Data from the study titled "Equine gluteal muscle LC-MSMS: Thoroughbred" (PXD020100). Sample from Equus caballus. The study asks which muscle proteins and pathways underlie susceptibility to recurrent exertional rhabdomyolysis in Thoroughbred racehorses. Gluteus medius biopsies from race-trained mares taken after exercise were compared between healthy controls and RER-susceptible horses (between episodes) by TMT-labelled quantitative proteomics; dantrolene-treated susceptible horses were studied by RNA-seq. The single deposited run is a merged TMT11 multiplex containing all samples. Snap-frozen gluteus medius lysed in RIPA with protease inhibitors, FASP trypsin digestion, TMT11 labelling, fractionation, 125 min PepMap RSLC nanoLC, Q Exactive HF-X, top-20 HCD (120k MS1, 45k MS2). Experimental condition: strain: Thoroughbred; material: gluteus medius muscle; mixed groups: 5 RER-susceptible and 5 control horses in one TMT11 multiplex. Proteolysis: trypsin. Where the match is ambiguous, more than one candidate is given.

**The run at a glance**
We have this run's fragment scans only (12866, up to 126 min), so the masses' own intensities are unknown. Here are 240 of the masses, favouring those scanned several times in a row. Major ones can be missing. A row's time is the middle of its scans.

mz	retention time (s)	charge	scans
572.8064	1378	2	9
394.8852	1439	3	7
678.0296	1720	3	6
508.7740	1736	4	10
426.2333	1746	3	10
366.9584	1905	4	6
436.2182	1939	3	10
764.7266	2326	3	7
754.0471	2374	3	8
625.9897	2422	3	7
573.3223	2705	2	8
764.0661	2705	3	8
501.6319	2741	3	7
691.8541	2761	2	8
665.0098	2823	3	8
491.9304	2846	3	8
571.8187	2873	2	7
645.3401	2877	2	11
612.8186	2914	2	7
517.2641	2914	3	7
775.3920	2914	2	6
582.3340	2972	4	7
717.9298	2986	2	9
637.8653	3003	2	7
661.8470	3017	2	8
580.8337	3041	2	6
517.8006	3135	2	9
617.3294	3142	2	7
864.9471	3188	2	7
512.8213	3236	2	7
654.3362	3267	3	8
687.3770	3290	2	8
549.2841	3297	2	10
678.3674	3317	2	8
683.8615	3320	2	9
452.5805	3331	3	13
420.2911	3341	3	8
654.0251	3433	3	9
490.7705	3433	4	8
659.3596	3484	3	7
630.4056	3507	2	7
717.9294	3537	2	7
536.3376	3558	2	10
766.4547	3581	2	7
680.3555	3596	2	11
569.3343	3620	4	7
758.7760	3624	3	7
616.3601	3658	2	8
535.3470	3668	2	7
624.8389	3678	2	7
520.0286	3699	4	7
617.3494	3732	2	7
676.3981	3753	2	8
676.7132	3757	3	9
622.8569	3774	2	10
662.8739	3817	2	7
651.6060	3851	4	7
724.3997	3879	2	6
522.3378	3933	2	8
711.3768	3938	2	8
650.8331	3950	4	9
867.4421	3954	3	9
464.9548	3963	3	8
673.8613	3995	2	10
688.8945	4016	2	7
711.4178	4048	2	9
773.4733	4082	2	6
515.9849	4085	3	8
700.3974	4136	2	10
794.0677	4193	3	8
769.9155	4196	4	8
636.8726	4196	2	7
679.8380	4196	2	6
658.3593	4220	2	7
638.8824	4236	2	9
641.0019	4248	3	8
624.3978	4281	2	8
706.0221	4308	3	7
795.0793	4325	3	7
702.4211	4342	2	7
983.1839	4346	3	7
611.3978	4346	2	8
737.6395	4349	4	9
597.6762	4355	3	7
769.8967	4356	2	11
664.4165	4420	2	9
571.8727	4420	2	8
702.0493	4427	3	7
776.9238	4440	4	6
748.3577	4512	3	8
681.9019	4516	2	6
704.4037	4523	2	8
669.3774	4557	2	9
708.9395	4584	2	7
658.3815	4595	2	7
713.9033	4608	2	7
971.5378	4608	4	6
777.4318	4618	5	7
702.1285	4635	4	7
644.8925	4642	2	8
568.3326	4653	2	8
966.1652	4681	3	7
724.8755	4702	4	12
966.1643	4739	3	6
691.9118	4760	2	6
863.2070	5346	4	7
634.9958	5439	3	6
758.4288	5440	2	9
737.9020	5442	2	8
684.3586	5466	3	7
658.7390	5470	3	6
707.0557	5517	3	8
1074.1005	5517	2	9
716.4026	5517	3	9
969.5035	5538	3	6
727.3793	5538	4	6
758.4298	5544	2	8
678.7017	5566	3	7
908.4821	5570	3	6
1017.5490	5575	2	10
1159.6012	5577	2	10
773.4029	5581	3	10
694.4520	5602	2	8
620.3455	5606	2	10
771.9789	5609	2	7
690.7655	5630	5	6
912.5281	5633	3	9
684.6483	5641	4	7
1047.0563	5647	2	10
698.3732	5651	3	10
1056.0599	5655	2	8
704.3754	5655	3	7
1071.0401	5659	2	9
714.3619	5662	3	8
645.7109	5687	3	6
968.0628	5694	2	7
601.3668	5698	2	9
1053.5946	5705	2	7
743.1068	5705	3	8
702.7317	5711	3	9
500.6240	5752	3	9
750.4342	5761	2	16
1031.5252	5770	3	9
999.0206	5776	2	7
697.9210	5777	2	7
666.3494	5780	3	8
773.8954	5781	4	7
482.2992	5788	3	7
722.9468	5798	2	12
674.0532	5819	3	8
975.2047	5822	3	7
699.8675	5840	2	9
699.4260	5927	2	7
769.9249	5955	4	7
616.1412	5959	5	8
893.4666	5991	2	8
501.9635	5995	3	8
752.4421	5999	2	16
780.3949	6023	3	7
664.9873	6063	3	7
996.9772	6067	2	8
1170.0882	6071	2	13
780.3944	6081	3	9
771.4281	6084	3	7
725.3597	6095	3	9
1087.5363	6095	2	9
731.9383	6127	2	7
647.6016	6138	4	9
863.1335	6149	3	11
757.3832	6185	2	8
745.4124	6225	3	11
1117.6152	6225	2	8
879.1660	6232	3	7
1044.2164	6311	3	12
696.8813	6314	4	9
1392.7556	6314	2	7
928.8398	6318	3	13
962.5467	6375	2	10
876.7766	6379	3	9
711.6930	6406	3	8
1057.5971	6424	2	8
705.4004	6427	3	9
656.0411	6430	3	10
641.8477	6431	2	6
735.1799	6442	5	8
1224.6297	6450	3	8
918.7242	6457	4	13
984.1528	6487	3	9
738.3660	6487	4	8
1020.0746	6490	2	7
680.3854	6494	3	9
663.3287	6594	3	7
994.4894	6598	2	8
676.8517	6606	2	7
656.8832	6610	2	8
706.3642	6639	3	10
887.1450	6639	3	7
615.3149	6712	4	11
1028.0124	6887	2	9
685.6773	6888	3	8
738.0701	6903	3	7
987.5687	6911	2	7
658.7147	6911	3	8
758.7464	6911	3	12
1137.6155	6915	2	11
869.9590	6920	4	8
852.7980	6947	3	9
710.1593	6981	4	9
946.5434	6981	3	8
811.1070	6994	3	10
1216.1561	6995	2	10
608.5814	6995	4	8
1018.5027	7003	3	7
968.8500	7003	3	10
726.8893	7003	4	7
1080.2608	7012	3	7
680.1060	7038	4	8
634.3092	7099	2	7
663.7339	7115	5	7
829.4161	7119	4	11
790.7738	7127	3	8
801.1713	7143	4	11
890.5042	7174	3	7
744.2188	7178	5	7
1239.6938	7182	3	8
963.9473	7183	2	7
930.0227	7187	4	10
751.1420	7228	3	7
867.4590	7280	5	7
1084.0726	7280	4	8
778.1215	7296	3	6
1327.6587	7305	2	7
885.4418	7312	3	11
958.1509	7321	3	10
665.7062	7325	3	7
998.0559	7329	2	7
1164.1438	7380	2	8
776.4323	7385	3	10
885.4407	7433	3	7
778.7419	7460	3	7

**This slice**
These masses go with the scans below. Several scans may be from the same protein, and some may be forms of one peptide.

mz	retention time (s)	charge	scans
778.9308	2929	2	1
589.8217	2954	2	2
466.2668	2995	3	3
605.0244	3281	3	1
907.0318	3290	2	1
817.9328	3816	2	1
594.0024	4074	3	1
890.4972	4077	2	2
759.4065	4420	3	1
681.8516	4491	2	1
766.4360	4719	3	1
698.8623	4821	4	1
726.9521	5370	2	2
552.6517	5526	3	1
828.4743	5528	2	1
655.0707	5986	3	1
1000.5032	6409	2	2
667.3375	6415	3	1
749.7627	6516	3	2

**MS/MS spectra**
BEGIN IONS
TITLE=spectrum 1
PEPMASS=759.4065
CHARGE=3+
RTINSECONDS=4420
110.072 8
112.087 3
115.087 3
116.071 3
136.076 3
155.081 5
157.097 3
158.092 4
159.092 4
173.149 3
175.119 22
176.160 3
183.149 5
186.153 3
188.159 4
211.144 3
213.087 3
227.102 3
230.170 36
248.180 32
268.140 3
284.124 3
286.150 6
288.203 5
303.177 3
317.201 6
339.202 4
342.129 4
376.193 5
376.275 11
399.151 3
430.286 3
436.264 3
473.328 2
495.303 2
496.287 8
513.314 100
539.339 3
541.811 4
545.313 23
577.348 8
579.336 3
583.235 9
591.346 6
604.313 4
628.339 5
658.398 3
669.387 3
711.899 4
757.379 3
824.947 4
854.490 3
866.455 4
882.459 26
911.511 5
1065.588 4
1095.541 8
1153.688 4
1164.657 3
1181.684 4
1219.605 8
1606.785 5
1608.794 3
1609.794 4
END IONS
Assignments:
112.087  imm. R-NH3
155.081  internal GP
157.097  internal GV
158.092  y1-NH3+
175.119  y1+
183.149  internal PL-CO
211.144  internal PL
213.087  internal DP
227.102  internal PE
230.170  whole tag
284.124  internal GPE
286.150  y2-NH3+
303.177  y2+
317.201  b1+
339.202  internal PLQ
342.129  internal PED
399.151  internal GPED
430.286  b2+
436.264  b6++
495.303  y4-H2O+
496.287  y4-NH3+
513.314  y4+
541.811  b9++
545.313  b3+
583.235  internal PSGPED
591.346  b10++
628.339  y5+
658.398  b4+
711.899  b13++
757.379  y6+
824.947  b15++
854.490  b6-NH3+
866.455  y17++
882.459  b16++
911.511  b7-NH3+
1065.588  b9-NH3+
1095.541  y10+
1153.688  a10+
1164.657  b10-NH3+
1181.684  b10+
Best match: (tmt)-SLDLGRGPGVPSGPEDPLQR (confidence 0.99)
Protein: Anion exchange protein (SLC4A1, Q2Z1P9)

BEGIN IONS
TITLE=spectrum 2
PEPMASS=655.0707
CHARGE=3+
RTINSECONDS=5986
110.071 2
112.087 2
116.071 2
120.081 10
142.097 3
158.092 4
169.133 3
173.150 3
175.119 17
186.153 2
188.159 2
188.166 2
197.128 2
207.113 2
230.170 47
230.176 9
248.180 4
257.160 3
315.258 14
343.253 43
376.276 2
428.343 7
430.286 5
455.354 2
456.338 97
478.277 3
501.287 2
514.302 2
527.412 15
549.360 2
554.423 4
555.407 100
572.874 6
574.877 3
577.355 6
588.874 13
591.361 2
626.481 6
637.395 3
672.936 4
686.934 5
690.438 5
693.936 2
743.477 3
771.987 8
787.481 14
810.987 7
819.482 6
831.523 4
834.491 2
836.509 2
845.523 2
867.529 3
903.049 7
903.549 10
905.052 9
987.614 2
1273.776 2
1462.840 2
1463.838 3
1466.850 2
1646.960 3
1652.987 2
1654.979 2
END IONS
Assignments:
112.087  imm. R-NH3
120.081  imm. F
158.092  y1-NH3+
175.119  y1+
230.170  whole tag
257.160  y2-NH3+
315.258  a1+
343.253  b1+
430.286  b2+
478.277  y4+
514.302  internal PVLGF
549.360  a3+
572.874  y8++
577.355  b3+
588.874  b6++
591.361  y5+
637.395  b7++
686.934  b8++
690.438  b4+
693.936  y10++
743.477  b9++
771.987  b10++
787.481  y7+
810.987  y12++
819.482  b5+
836.509  b11-H2O++
845.523  b11++
Best match: (tmt)-ISFLEK(tmt)PVLGFVR (confidence 0.99)
Protein: Anion exchange protein (SLC4A1, Q2Z1P9)

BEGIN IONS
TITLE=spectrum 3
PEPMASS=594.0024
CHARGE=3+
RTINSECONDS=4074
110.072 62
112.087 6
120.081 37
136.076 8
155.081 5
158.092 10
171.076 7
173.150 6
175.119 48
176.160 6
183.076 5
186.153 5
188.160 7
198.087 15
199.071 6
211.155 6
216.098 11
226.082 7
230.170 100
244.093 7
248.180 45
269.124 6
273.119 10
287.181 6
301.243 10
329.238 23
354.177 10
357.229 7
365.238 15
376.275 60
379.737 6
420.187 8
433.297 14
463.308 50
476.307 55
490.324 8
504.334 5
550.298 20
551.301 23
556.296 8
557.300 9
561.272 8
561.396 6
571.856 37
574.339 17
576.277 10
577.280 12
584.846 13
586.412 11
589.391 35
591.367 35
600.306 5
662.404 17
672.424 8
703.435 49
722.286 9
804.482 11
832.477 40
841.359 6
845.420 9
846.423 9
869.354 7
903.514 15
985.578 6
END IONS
Assignments:
120.081  imm. F
230.170  whole tag
287.181  y3-H2O++
301.243  a1+
329.238  b1+
376.275  y1+
463.308  y2+
476.307  b2+
561.396  a3+
574.339  y3-NH3+
589.391  b3+
591.367  y3+
662.404  y4+
703.435  b4+
804.482  a5+
832.477  b5+
903.514  b6+
Best match: (tmt)-VFLNEANTAQSK(tmt) (confidence 0.99)
Protein: Anion exchange protein (SLC4A1, Q2Z1P9)

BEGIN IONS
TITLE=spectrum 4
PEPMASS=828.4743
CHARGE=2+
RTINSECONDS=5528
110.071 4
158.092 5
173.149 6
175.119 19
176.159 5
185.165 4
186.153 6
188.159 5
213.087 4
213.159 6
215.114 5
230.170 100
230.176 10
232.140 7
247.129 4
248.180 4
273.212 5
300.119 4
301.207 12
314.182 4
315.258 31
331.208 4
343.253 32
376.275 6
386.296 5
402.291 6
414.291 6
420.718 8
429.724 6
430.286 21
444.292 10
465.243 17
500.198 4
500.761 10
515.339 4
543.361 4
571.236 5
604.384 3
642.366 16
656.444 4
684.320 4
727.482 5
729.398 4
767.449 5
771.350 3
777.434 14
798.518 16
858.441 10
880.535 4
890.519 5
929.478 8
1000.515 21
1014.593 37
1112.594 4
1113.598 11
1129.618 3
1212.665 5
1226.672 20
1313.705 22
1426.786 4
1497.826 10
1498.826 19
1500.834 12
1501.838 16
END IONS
Assignments:
158.092  y1-NH3+
175.119  y1+
185.165  internal LV-CO
213.087  internal PD
213.159  internal LV
215.114  y2-NH3+
230.170  whole tag
232.140  y2+
300.119  internal SPD
314.182  y3-NH3+
315.258  a1+
331.208  y3+
343.253  b1+
402.291  a2+
430.286  b2+
444.292  y4+
500.198  internal PDSEA
543.361  y5+
571.236  internal PDSEAA
642.366  b4+
656.444  y6+
727.482  y7+
729.398  b5+
798.518  y8+
858.441  b6+
929.478  b7+
1000.515  b8+
1014.593  y10+
1112.594  y11-NH3+
1113.598  b9+
1129.618  y11+
1212.665  b10+
1226.672  y12+
1313.705  y13+
Best match: (tmt)-ISPDSEAALVLVGR (confidence 0.99)
Protein: Anion exchange protein (SLC4A1, Q2Z1P9)

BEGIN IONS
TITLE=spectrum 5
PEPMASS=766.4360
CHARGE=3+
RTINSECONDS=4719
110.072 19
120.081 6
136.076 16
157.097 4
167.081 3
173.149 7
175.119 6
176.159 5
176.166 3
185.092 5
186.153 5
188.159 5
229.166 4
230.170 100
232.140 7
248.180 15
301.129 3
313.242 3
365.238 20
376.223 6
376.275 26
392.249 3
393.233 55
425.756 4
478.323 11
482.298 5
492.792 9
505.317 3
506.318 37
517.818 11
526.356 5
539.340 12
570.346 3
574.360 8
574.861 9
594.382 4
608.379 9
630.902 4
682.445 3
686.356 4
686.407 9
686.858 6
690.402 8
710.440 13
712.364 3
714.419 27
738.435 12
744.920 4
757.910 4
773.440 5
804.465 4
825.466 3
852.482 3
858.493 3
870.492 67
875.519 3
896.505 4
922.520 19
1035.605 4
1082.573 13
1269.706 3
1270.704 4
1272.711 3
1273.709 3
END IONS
Assignments:
120.081  imm. F
136.076  imm. Y
157.097  internal PS-CO
167.081  internal PS-H2O
185.092  internal PS
230.170  whole tag
365.238  a1+
376.275  y1+
393.233  b1+
478.323  a2+
506.318  b2+
526.356  internal PAK(tmt)
539.340  y2+
570.346  internal K(tmt)PD
608.379  b7++
686.407  y3+
690.402  b4+
710.440  internal PSPAK(tmt)
714.419  b9++
738.435  internal PAK(tmt)PD
773.440  y4+
804.465  y10++
852.482  y5-H2O+
858.493  b6+
870.492  y5+
896.505  y12++
1082.573  y7+
Best match: (tmt)-YLPSPAK(tmt)PDPSFYK(tmt) (confidence 0.99)
Protein: Anion exchange protein (SLC4A1, Q2Z1P9)

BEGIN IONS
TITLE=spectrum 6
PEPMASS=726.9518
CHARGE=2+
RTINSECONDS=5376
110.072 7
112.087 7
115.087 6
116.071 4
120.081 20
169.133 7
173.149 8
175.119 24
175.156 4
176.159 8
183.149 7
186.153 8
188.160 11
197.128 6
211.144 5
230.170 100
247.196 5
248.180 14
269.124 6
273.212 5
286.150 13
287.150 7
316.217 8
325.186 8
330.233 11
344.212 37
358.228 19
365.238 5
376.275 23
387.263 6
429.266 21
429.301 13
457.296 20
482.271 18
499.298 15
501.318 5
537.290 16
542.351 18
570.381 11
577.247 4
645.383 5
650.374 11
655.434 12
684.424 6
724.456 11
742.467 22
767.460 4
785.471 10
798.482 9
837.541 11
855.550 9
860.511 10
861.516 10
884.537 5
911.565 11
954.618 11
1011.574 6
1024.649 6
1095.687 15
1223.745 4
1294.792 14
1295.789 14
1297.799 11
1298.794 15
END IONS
Assignments:
112.087  imm. R-NH3
175.119  y1+
230.170  whole tag
286.150  y2-NH3+
325.186  internal PVQ
330.233  a1+
358.228  b1+
429.266  b2+
482.271  y4-NH3+
499.298  y4+
542.351  b3+
655.434  b4+
724.456  b5-H2O+
742.467  b5+
798.482  y7+
837.541  b6-H2O+
855.550  b6+
911.565  y8+
954.618  b7+
1024.649  y9+
1095.687  y10+
Best match: (tmt)-QALLSLVPVQR (confidence 0.99)
Protein: Anion exchange protein (SLC4A1, Q2Z1P9)

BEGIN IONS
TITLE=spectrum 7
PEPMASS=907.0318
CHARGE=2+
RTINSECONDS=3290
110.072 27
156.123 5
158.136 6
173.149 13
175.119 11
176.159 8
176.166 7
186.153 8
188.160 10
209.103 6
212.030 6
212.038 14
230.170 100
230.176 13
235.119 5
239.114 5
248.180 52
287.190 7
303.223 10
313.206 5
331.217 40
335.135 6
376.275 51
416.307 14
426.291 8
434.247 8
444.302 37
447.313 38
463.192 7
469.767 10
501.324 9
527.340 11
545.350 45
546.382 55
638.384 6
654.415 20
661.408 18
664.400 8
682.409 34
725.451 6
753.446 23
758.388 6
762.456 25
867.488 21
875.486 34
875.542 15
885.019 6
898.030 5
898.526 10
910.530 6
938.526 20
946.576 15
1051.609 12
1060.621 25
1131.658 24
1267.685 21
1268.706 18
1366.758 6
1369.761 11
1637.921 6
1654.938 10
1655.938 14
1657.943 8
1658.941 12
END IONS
Assignments:
110.072  imm. H
209.103  internal HA
230.170  whole tag
239.114  internal TH
303.223  a1+
331.217  b1+
376.275  y1+
416.307  a2+
426.291  b2-H2O+
434.247  b6++
444.302  b2+
447.313  y2+
469.767  b7++
527.340  b3-H2O+
545.350  b3+
546.382  y3+
654.415  a4+
661.408  y4+
664.400  b4-H2O+
682.409  b4+
725.451  a5+
753.446  b5+
762.456  y5+
867.488  b6+
875.542  y6+
898.030  p-H2O++
898.526  p-NH3++
910.530  a7+
938.526  b7+
946.576  y7+
1051.609  b8+
1060.621  y8+
1131.658  y9+
1267.685  b10+
1268.706  y10+
1366.758  b11+
1369.761  y11+
Best match: (tmt)-TITHANALTDVAK(tmt) (confidence 0.99)
Protein: Anion exchange protein (SLC4A1, Q2Z1P9)

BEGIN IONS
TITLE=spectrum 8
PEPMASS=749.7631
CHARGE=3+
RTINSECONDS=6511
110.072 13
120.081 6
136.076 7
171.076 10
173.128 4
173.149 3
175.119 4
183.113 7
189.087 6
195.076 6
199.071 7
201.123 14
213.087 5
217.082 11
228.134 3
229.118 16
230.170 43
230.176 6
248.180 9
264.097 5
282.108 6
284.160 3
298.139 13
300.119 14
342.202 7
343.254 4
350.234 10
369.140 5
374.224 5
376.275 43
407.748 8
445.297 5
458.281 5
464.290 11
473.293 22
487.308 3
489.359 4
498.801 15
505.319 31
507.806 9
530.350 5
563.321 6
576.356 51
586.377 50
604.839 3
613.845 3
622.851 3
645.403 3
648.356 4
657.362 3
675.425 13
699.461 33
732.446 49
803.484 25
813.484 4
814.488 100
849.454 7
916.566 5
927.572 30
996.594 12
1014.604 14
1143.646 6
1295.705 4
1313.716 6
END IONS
Assignments:
171.076  internal TS-H2O
173.128  internal LS-CO
183.113  internal LS-H2O
189.087  internal TS
199.071  internal SE-H2O
201.123  internal LS
217.082  internal SE
228.134  internal AGV
229.118  internal LD
230.170  whole tag
342.202  internal LLD
374.224  b2+
376.275  y1+
445.297  a3+
473.293  b3+
487.308  y2-H2O+
505.319  y2+
576.356  y3+
586.377  b4+
675.425  y4+
699.461  b5+
732.446  y5+
803.484  y6+
814.488  b6+
916.566  y7+
927.572  b7+
996.594  b8-H2O+
1014.604  b8+
1143.646  b9+
1313.716  b11-H2O+
Best match: (tmt)-GSVLLDLSETSLAGVAEK(tmt) (confidence 0.99)
Protein: Anion exchange protein (SLC4A1, Q2Z1P9)

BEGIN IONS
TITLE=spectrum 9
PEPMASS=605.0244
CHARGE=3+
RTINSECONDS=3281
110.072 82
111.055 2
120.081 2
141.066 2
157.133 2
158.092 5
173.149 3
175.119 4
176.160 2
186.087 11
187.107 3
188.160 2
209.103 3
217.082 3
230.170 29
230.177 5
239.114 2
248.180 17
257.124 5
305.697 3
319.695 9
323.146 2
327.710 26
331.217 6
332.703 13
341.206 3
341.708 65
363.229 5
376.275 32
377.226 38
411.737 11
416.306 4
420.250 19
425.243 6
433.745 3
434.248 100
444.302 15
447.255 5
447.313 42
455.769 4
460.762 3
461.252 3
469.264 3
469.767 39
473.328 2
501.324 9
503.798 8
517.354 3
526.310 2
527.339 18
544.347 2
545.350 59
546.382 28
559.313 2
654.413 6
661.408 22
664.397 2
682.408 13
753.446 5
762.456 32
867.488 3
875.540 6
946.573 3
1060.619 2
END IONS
Same neutral mass as scan 7, at another charge and at about the same time. Recurring here: that scan's y1+, y2+, y3+, y4+, y5+, y6+, y7+ and y8+.
Assignments:
110.072  imm. H
158.092  internal AN-CO
186.087  internal AN
209.103  internal HA
217.082  internal TD
230.170  whole tag
239.114  internal TH
257.124  internal ANA
323.146  internal HAN
331.217  b1+
332.703  b4-H2O++
341.708  b4++
376.275  y1+
377.226  b5++
416.306  a2+
425.243  b6-H2O++
434.248  b6++
444.302  b2+
447.313  y2+
460.762  b7-H2O++
461.252  b7-NH3++
469.767  b7++
517.354  a3+
526.310  b8++
527.339  b3-H2O+
545.350  b3+
546.382  y3+
654.413  a4+
661.408  y4+
664.397  b4-H2O+
682.408  b4+
753.446  b5+
762.456  y5+
867.488  b6+
875.540  y6+
946.573  y7+
1060.619  y8+
Best match: (tmt)-TITHANALTDVAK(tmt) (confidence 0.99)
Protein: Anion exchange protein (SLC4A1, Q2Z1P9)

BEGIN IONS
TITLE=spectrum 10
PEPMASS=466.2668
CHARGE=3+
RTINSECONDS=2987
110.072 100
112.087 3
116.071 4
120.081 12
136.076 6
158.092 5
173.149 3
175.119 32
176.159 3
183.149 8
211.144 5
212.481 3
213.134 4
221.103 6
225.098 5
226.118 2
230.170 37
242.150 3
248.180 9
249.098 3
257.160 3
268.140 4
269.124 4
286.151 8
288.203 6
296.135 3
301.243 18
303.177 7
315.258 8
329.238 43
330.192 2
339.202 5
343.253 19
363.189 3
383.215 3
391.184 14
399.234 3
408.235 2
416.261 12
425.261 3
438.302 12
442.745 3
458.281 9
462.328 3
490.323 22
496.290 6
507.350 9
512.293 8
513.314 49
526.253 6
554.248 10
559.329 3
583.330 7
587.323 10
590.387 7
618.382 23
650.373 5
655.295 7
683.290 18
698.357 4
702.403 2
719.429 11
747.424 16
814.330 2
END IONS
Assignments:
110.072  imm. H
112.087  imm. R-NH3
120.081  imm. F
158.092  y1-NH3+
175.119  y1+
183.149  internal PL-CO
211.144  internal PL
230.170  whole tag
242.150  internal LQ
257.160  y4++
286.151  y2-NH3+
303.177  y2+
315.258  a1+
339.202  internal PLQ
343.253  b1+
399.234  y3-NH3+
416.261  y3+
442.745  b5++
462.328  a2+
490.323  b2+
496.290  y4-NH3+
513.314  y4+
590.387  a3+
618.382  b3+
650.373  y5+
719.429  a4+
747.424  b4+
Best match: (tmt)-IFQEHPLQR (confidence 0.99)
Protein: Anion exchange protein (SLC4A1, Q2Z1P9)

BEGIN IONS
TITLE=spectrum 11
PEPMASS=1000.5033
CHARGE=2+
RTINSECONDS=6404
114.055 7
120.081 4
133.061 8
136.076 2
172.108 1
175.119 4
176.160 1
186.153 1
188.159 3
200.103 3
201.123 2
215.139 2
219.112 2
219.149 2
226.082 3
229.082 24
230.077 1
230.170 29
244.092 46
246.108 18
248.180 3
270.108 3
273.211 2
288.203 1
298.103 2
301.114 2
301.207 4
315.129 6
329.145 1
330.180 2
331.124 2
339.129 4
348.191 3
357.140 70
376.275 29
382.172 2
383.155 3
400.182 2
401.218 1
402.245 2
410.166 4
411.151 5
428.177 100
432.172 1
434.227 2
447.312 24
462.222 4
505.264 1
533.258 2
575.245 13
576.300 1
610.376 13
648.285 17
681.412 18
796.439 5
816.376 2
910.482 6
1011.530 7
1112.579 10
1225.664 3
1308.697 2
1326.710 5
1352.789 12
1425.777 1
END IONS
Assignments:
114.055  b1+
120.081  imm. F
136.076  imm. Y
172.108  internal QA-CO
200.103  internal QA
201.123  internal VT
215.139  internal TL
219.112  internal AF
229.082  b2+
230.077  internal ND
230.170  whole tag
244.092  internal DQ
301.114  internal NDA
315.129  internal DQA
329.145  a3+
330.180  internal FVT-H2O
331.124  internal TND
339.129  b3-H2O+
348.191  internal FVT
357.140  b3+
376.275  y1+
400.182  a4+
410.166  b4-H2O+
411.151  b4-NH3+
428.177  b4+
432.172  internal TTND
447.312  y2+
575.245  b5+
610.376  y3+
681.412  y4+
796.439  y5+
910.482  y6+
1011.530  y7+
1112.579  y8+
1225.664  y9+
1308.697  y10-H2O+
1326.710  y10+
1425.777  y11+
Best match: (ac)-ADQAFVTLTTNDAYAK(tmt) (confidence 0.99)
Protein: glycogenin glucosyltransferase (GYG1, A0A9L0SQX5)

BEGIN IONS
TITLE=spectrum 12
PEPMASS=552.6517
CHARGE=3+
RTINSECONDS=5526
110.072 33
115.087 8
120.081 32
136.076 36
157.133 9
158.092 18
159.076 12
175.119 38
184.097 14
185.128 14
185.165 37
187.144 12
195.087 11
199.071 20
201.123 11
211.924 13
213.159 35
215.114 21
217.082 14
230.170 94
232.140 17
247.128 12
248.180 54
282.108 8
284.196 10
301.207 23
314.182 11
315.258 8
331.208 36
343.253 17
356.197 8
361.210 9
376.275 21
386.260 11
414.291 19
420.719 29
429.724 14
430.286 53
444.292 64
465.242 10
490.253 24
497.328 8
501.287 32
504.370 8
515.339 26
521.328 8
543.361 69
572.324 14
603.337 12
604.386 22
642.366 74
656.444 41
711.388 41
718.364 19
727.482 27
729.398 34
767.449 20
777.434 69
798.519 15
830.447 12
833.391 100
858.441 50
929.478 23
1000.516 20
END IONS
Same neutral mass as scan 4, at another charge and at about the same time. The peaks in common include scan 4's y1+, y2+, y3+, y4+, y5+, y6+, y7+ and y8+.
Assignments:
157.133  internal AL-CO
158.092  y1-NH3+
175.119  y1+
185.128  internal AL
185.165  internal LV-CO
199.071  internal SE-H2O
213.159  internal LV
215.114  y2-NH3+
217.082  internal SE
230.170  whole tag
232.140  y2+
284.196  internal ALV
314.182  y3-NH3+
315.258  a1+
331.208  y3+
343.253  b1+
430.286  b2+
444.292  y4+
543.361  y5+
642.366  b4+
656.444  y6+
711.388  b5-H2O+
727.482  y7+
729.398  b5+
798.519  y8+
830.447  a6+
858.441  b6+
929.478  b7+
1000.516  b8+
Best match: (tmt)-ISPDSEAALVLVGR (confidence 0.99)
Protein: Anion exchange protein (SLC4A1, Q2Z1P9)

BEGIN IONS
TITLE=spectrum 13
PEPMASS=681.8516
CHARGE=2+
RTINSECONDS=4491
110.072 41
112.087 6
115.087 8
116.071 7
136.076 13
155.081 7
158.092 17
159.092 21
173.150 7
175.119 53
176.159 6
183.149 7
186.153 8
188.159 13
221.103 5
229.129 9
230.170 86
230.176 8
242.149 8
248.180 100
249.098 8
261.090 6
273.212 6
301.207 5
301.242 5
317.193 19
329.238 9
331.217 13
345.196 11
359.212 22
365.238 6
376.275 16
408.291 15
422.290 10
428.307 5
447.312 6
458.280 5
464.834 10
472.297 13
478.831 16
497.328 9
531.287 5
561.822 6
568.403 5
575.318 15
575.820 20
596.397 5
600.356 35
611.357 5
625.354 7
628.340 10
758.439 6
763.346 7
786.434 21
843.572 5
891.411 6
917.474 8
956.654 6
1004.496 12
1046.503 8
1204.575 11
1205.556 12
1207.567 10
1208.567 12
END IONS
Assignments:
112.087  imm. R-NH3
158.092  y1-NH3+
159.092  imm. W
175.119  y1+
229.129  y2-NH3+
230.170  whole tag
317.193  y3+
331.217  a1+
359.212  b1+
472.297  b2+
600.356  b3+
758.439  a4+
763.346  y6+
786.434  b4+
891.411  y7+
917.474  b5+
1004.496  y8+
Best match: (tmt)-ELQWMEAAR (confidence 0.99)
Protein: Anion exchange protein (SLC4A1, Q2Z1P9)

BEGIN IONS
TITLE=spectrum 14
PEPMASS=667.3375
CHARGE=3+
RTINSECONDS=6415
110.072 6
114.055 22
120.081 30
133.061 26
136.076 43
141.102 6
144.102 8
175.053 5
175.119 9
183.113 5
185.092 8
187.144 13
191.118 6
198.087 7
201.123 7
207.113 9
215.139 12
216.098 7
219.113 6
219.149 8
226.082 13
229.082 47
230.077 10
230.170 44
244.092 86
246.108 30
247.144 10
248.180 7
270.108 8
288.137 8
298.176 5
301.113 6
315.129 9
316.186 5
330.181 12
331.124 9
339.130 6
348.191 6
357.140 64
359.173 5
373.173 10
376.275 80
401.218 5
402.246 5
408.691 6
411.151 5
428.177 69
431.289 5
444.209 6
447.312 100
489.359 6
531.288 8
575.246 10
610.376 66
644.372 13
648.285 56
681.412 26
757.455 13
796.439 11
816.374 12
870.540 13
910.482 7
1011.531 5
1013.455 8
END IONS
The same neutral mass as scan 11, at another charge and at about the same time. The peaks in common include scan 11's b5+, y1+, y2+, y3+, y4+, y5+, y6+ and y7+.
Assignments:
114.055  b1+
120.081  imm. F
136.076  imm. Y
183.113  internal VT-H2O
187.144  internal TL-CO
191.118  internal AF-CO
198.087  internal TN-H2O
201.123  internal VT
215.139  internal TL
216.098  internal TN
219.113  internal AF
219.149  internal FV-CO
229.082  b2+
230.077  internal ND
230.170  whole tag
244.092  internal DQ
247.144  internal FV
298.176  internal TLT-H2O
301.113  internal NDA
315.129  internal DQA
316.186  internal TLT
330.181  internal FVT-H2O
331.124  internal TND
339.130  b3-H2O+
348.191  internal FVT
357.140  b3+
376.275  y1+
411.151  b4-NH3+
428.177  b4+
447.312  y2+
575.246  b5+
610.376  y3+
681.412  y4+
796.439  y5+
910.482  y6+
1011.531  y7+
Best match: (ac)-ADQAFVTLTTNDAYAK(tmt) (confidence 0.99)
Protein: glycogenin glucosyltransferase (GYG1, A0A9L0SQX5)

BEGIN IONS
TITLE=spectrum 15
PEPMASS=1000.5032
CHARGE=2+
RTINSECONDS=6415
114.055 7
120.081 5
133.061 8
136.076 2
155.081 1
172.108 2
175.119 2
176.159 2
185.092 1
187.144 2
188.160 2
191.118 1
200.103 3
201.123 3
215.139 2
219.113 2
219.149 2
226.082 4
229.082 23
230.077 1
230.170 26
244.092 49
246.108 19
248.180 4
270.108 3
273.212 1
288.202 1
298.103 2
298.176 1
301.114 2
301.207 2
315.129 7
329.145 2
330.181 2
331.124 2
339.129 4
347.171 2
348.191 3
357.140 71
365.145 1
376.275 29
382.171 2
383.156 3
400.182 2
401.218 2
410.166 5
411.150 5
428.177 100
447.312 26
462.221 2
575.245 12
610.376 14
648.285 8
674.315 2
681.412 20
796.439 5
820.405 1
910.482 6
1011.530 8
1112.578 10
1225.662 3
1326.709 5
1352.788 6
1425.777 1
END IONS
Same precursor as scan 11 and at about the same time. Shared peaks include scan 11's y4+, y5+, y6+, y7+, y8+, y9+, y10+ and y11+.
Assignments:
114.055  b1+
120.081  imm. F
136.076  imm. Y
172.108  internal QA-CO
187.144  internal TL-CO
191.118  internal AF-CO
200.103  internal QA
201.123  internal VT
215.139  internal TL
219.113  internal AF
229.082  b2+
230.077  internal ND
230.170  whole tag
244.092  internal DQ
301.114  internal NDA
315.129  internal DQA
329.145  a3+
330.181  internal FVT-H2O
331.124  internal TND
339.129  b3-H2O+
347.171  internal QAF
348.191  internal FVT
357.140  b3+
376.275  y1+
400.182  a4+
410.166  b4-H2O+
411.150  b4-NH3+
428.177  b4+
447.312  y2+
575.245  b5+
610.376  y3+
674.315  b6+
681.412  y4+
796.439  y5+
910.482  y6+
1011.530  y7+
1112.578  y8+
1225.662  y9+
1326.709  y10+
1425.777  y11+
Best match: (ac)-ADQAFVTLTTNDAYAK(tmt) (confidence 0.99)
Protein: glycogenin glucosyltransferase (GYG1, A0A9L0SQX5)

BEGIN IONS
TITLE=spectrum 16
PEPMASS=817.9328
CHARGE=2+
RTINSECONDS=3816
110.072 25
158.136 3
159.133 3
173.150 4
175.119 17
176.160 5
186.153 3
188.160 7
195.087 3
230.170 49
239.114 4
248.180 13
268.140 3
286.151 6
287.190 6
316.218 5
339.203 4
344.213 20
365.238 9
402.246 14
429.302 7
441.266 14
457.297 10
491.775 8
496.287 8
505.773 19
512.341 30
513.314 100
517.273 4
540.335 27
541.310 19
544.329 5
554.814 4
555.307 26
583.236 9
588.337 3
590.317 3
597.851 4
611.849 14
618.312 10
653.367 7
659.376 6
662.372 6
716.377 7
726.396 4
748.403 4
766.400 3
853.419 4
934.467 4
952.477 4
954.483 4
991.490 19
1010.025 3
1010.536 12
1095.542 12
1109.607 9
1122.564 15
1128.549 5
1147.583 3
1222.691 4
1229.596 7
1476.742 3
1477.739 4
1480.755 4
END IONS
Against scan 1, this peptide measures about 641.35 Da lighter. Shared peaks include scan 1's y1+, y4+ and y10+. Moved by the same mass: that scan's b10+ to 540.335 (b4+ here).
Assignments:
175.119  y1+
230.170  whole tag
286.151  y2-NH3+
287.190  b1+
339.203  internal PLQ
441.266  b3+
496.287  y4-NH3+
512.341  a4+
513.314  y4+
540.335  b4+
583.236  internal PSGPED
1095.542  y10+
1122.564  b10+
Best match: (tmt)-GPGVPSGPEDPLQR (confidence 0.90)
Protein: Anion exchange protein (SLC4A1, Q2Z1P9)

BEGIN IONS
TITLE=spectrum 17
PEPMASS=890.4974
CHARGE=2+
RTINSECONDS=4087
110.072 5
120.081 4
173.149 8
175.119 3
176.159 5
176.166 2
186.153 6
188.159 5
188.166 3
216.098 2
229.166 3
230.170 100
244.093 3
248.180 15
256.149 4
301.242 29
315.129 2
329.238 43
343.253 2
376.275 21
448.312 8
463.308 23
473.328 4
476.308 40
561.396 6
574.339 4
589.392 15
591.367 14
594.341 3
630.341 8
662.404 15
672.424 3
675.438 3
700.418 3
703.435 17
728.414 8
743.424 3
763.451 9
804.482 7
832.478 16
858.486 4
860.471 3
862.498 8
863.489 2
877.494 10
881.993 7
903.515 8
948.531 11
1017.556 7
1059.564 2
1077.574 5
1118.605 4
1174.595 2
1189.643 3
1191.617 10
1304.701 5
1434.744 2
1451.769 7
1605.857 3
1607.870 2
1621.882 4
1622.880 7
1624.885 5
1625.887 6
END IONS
Same neutral mass as scan 3, at another charge and at about the same time. Recurring here: that scan's b3+, b4+, b5+, b6+, y1+, y2+, y3+ and y4+.
Assignments:
120.081  imm. F
216.098  internal NT
230.170  whole tag
244.093  internal NE
301.242  a1+
315.129  internal NEA
329.238  b1+
376.275  y1+
448.312  a2+
463.308  y2+
476.308  b2+
561.396  a3+
574.339  y3-NH3+
589.392  b3+
591.367  y3+
662.404  y4+
675.438  a4+
703.435  b4+
763.451  y5+
804.482  a5+
832.478  b5+
860.471  y6-NH3+
877.494  y6+
881.993  p-NH3++
903.515  b6+
948.531  y7+
1017.556  b7+
1059.564  y8-H2O+
1077.574  y8+
1118.605  b8+
1174.595  y9-NH3+
1189.643  b9+
1191.617  y9+
1304.701  y10+
1434.744  y11-NH3+
1451.769  y11+
Best match: (tmt)-VFLNEANTAQSK(tmt) (confidence 0.99)
Protein: Anion exchange protein (SLC4A1, Q2Z1P9)

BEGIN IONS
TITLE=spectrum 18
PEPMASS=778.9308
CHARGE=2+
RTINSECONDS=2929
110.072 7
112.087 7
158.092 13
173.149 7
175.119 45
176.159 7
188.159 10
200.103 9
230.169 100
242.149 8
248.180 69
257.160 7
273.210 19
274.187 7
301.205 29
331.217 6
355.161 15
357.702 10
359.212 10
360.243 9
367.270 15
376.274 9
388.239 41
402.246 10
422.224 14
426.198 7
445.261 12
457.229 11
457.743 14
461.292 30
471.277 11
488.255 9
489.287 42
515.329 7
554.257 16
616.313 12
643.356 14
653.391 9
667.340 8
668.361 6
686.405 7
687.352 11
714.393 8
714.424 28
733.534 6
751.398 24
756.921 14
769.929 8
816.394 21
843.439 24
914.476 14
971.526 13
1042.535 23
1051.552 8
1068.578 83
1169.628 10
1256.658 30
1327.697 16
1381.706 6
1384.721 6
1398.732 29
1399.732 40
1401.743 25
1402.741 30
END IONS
Assignments:
112.087  imm. R-NH3
158.092  y1-NH3+
175.119  y1+
200.103  internal AQ
230.169  whole tag
242.149  internal QI
257.160  y2-NH3+
273.210  a1+
274.187  y2+
301.205  b1+
355.161  internal PGAE
360.243  a2+
388.239  b2+
402.246  y3+
426.198  internal PGAEA
461.292  a3+
471.277  b3-H2O+
489.287  b3+
515.329  y4+
554.257  internal PGAEAQ
643.356  b5+
686.405  a6+
714.393  b6+
714.424  y6+
769.929  p-H2O++
843.439  b7+
914.476  b8+
971.526  y9+
1042.535  b9+
1051.552  y10-NH3+
1068.578  y10+
1169.628  y11+
1256.658  y12+
Best match: (tmt)-ASTPGAEAQIQVR (confidence 0.99)
Protein: Anion exchange protein (SLC4A1, Q2Z1P9)

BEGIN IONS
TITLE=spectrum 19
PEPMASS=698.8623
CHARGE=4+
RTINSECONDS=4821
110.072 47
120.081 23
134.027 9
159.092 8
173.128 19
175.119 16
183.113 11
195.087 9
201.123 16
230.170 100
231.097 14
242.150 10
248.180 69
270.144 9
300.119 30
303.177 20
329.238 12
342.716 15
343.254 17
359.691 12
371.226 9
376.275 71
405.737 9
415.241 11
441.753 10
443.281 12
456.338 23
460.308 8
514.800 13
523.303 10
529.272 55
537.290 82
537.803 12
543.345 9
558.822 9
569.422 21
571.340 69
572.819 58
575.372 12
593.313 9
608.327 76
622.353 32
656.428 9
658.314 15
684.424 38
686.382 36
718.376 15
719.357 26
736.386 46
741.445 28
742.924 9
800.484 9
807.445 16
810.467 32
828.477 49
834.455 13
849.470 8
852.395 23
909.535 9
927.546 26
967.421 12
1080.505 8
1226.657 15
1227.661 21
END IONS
Assignments:
110.072  imm. H
120.081  imm. F
175.119  y1+
230.170  whole tag
242.150  b2-H2O++
303.177  y3+
415.241  b5++
529.272  y5+
572.819  b8++
622.353  b9++
658.314  y6+
686.382  b10++
742.924  b11++
807.445  b12++
852.395  y8+
967.421  y9+
1080.505  y10+
Best match: (tmt)-RDVQTPFAVQLEVLDGHEPEAGR (confidence 0.99)
Protein: Acyl-CoA thioesterase 6 (ACOT6, F7DUG2)

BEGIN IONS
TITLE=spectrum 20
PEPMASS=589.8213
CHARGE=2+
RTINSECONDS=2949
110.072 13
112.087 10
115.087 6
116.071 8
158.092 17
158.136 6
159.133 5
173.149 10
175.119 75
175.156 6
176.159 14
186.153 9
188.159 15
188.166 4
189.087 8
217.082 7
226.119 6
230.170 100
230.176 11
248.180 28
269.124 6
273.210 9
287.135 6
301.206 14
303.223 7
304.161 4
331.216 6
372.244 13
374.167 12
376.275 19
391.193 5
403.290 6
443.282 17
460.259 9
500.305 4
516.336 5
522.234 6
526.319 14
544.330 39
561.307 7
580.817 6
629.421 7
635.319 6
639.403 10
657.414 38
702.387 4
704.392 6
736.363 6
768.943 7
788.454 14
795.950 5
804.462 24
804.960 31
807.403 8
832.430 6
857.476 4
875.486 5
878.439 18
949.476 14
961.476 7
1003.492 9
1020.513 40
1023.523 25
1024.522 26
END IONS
Assignments:
112.087  imm. R-NH3
158.092  y1-NH3+
175.119  y1+
230.170  whole tag
273.210  a1+
287.135  y2-NH3+
301.206  b1+
304.161  y2+
372.244  b2+
374.167  y3-NH3+
391.193  y3+
443.282  b3+
516.336  a4+
522.234  y4+
526.319  b4-H2O+
544.330  b4+
580.817  p-H2O++
629.421  a5+
635.319  y5+
639.403  b5-H2O+
657.414  b5+
736.363  y6+
788.454  b6+
807.403  y7+
857.476  b7-H2O+
875.486  b7+
878.439  y8+
Best match: (tmt)-AAATLMSER (confidence 0.99)
Protein: Anion exchange protein (SLC4A1, Q2Z1P9)

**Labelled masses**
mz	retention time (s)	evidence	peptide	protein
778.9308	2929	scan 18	(tmt)-ASTPGAEAQIQVR	SLC4A1
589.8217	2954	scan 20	(tmt)-AAATLMSER	SLC4A1
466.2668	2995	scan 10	(tmt)-IFQEHPLQR	SLC4A1
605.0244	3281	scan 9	(tmt)-TITHANALTDVAK(tmt)	SLC4A1
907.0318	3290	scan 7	(tmt)-TITHANALTDVAK(tmt)	SLC4A1
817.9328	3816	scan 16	(tmt)-GPGVPSGPEDPLQR	SLC4A1
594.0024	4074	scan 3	(tmt)-VFLNEANTAQSK(tmt)	SLC4A1
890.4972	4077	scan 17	(tmt)-VFLNEANTAQSK(tmt)	SLC4A1
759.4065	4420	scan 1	(tmt)-SLDLGRGPGVPSGPEDPLQR	SLC4A1
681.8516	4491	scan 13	(tmt)-ELQWMEAAR	SLC4A1
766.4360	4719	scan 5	(tmt)-YLPSPAK(tmt)PDPSFYK(tmt)	SLC4A1
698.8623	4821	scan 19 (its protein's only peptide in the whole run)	(tmt)-RDVQTPFAVQLEVLDGHEPEAGR	ACOT6 (rests on one peptide)
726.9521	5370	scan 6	(tmt)-QALLSLVPVQR	SLC4A1
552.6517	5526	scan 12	(tmt)-ISPDSEAALVLVGR	SLC4A1
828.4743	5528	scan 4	(tmt)-ISPDSEAALVLVGR	SLC4A1
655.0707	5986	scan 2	(tmt)-ISFLEK(tmt)PVLGFVR	SLC4A1
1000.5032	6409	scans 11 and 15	(ac)-ADQAFVTLTTNDAYAK(tmt)	GYG1
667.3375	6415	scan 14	(ac)-ADQAFVTLTTNDAYAK(tmt)	GYG1
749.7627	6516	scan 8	(tmt)-GSVLLDLSETSLAGVAEK(tmt)	SLC4A1

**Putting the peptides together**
- Scans 1, 2, 3, 4, 5, 6, 7, 8, 9, 10, 12, 13, 16, 17, 18 and 20: 13 peptides of Anion exchange protein (SLC4A1, Q2Z1P9). These scans cover residues 88-96, 133-150, 236-262, 301-321, 347-357, 364-397, 566-574 and 754-779 of its 934 residues.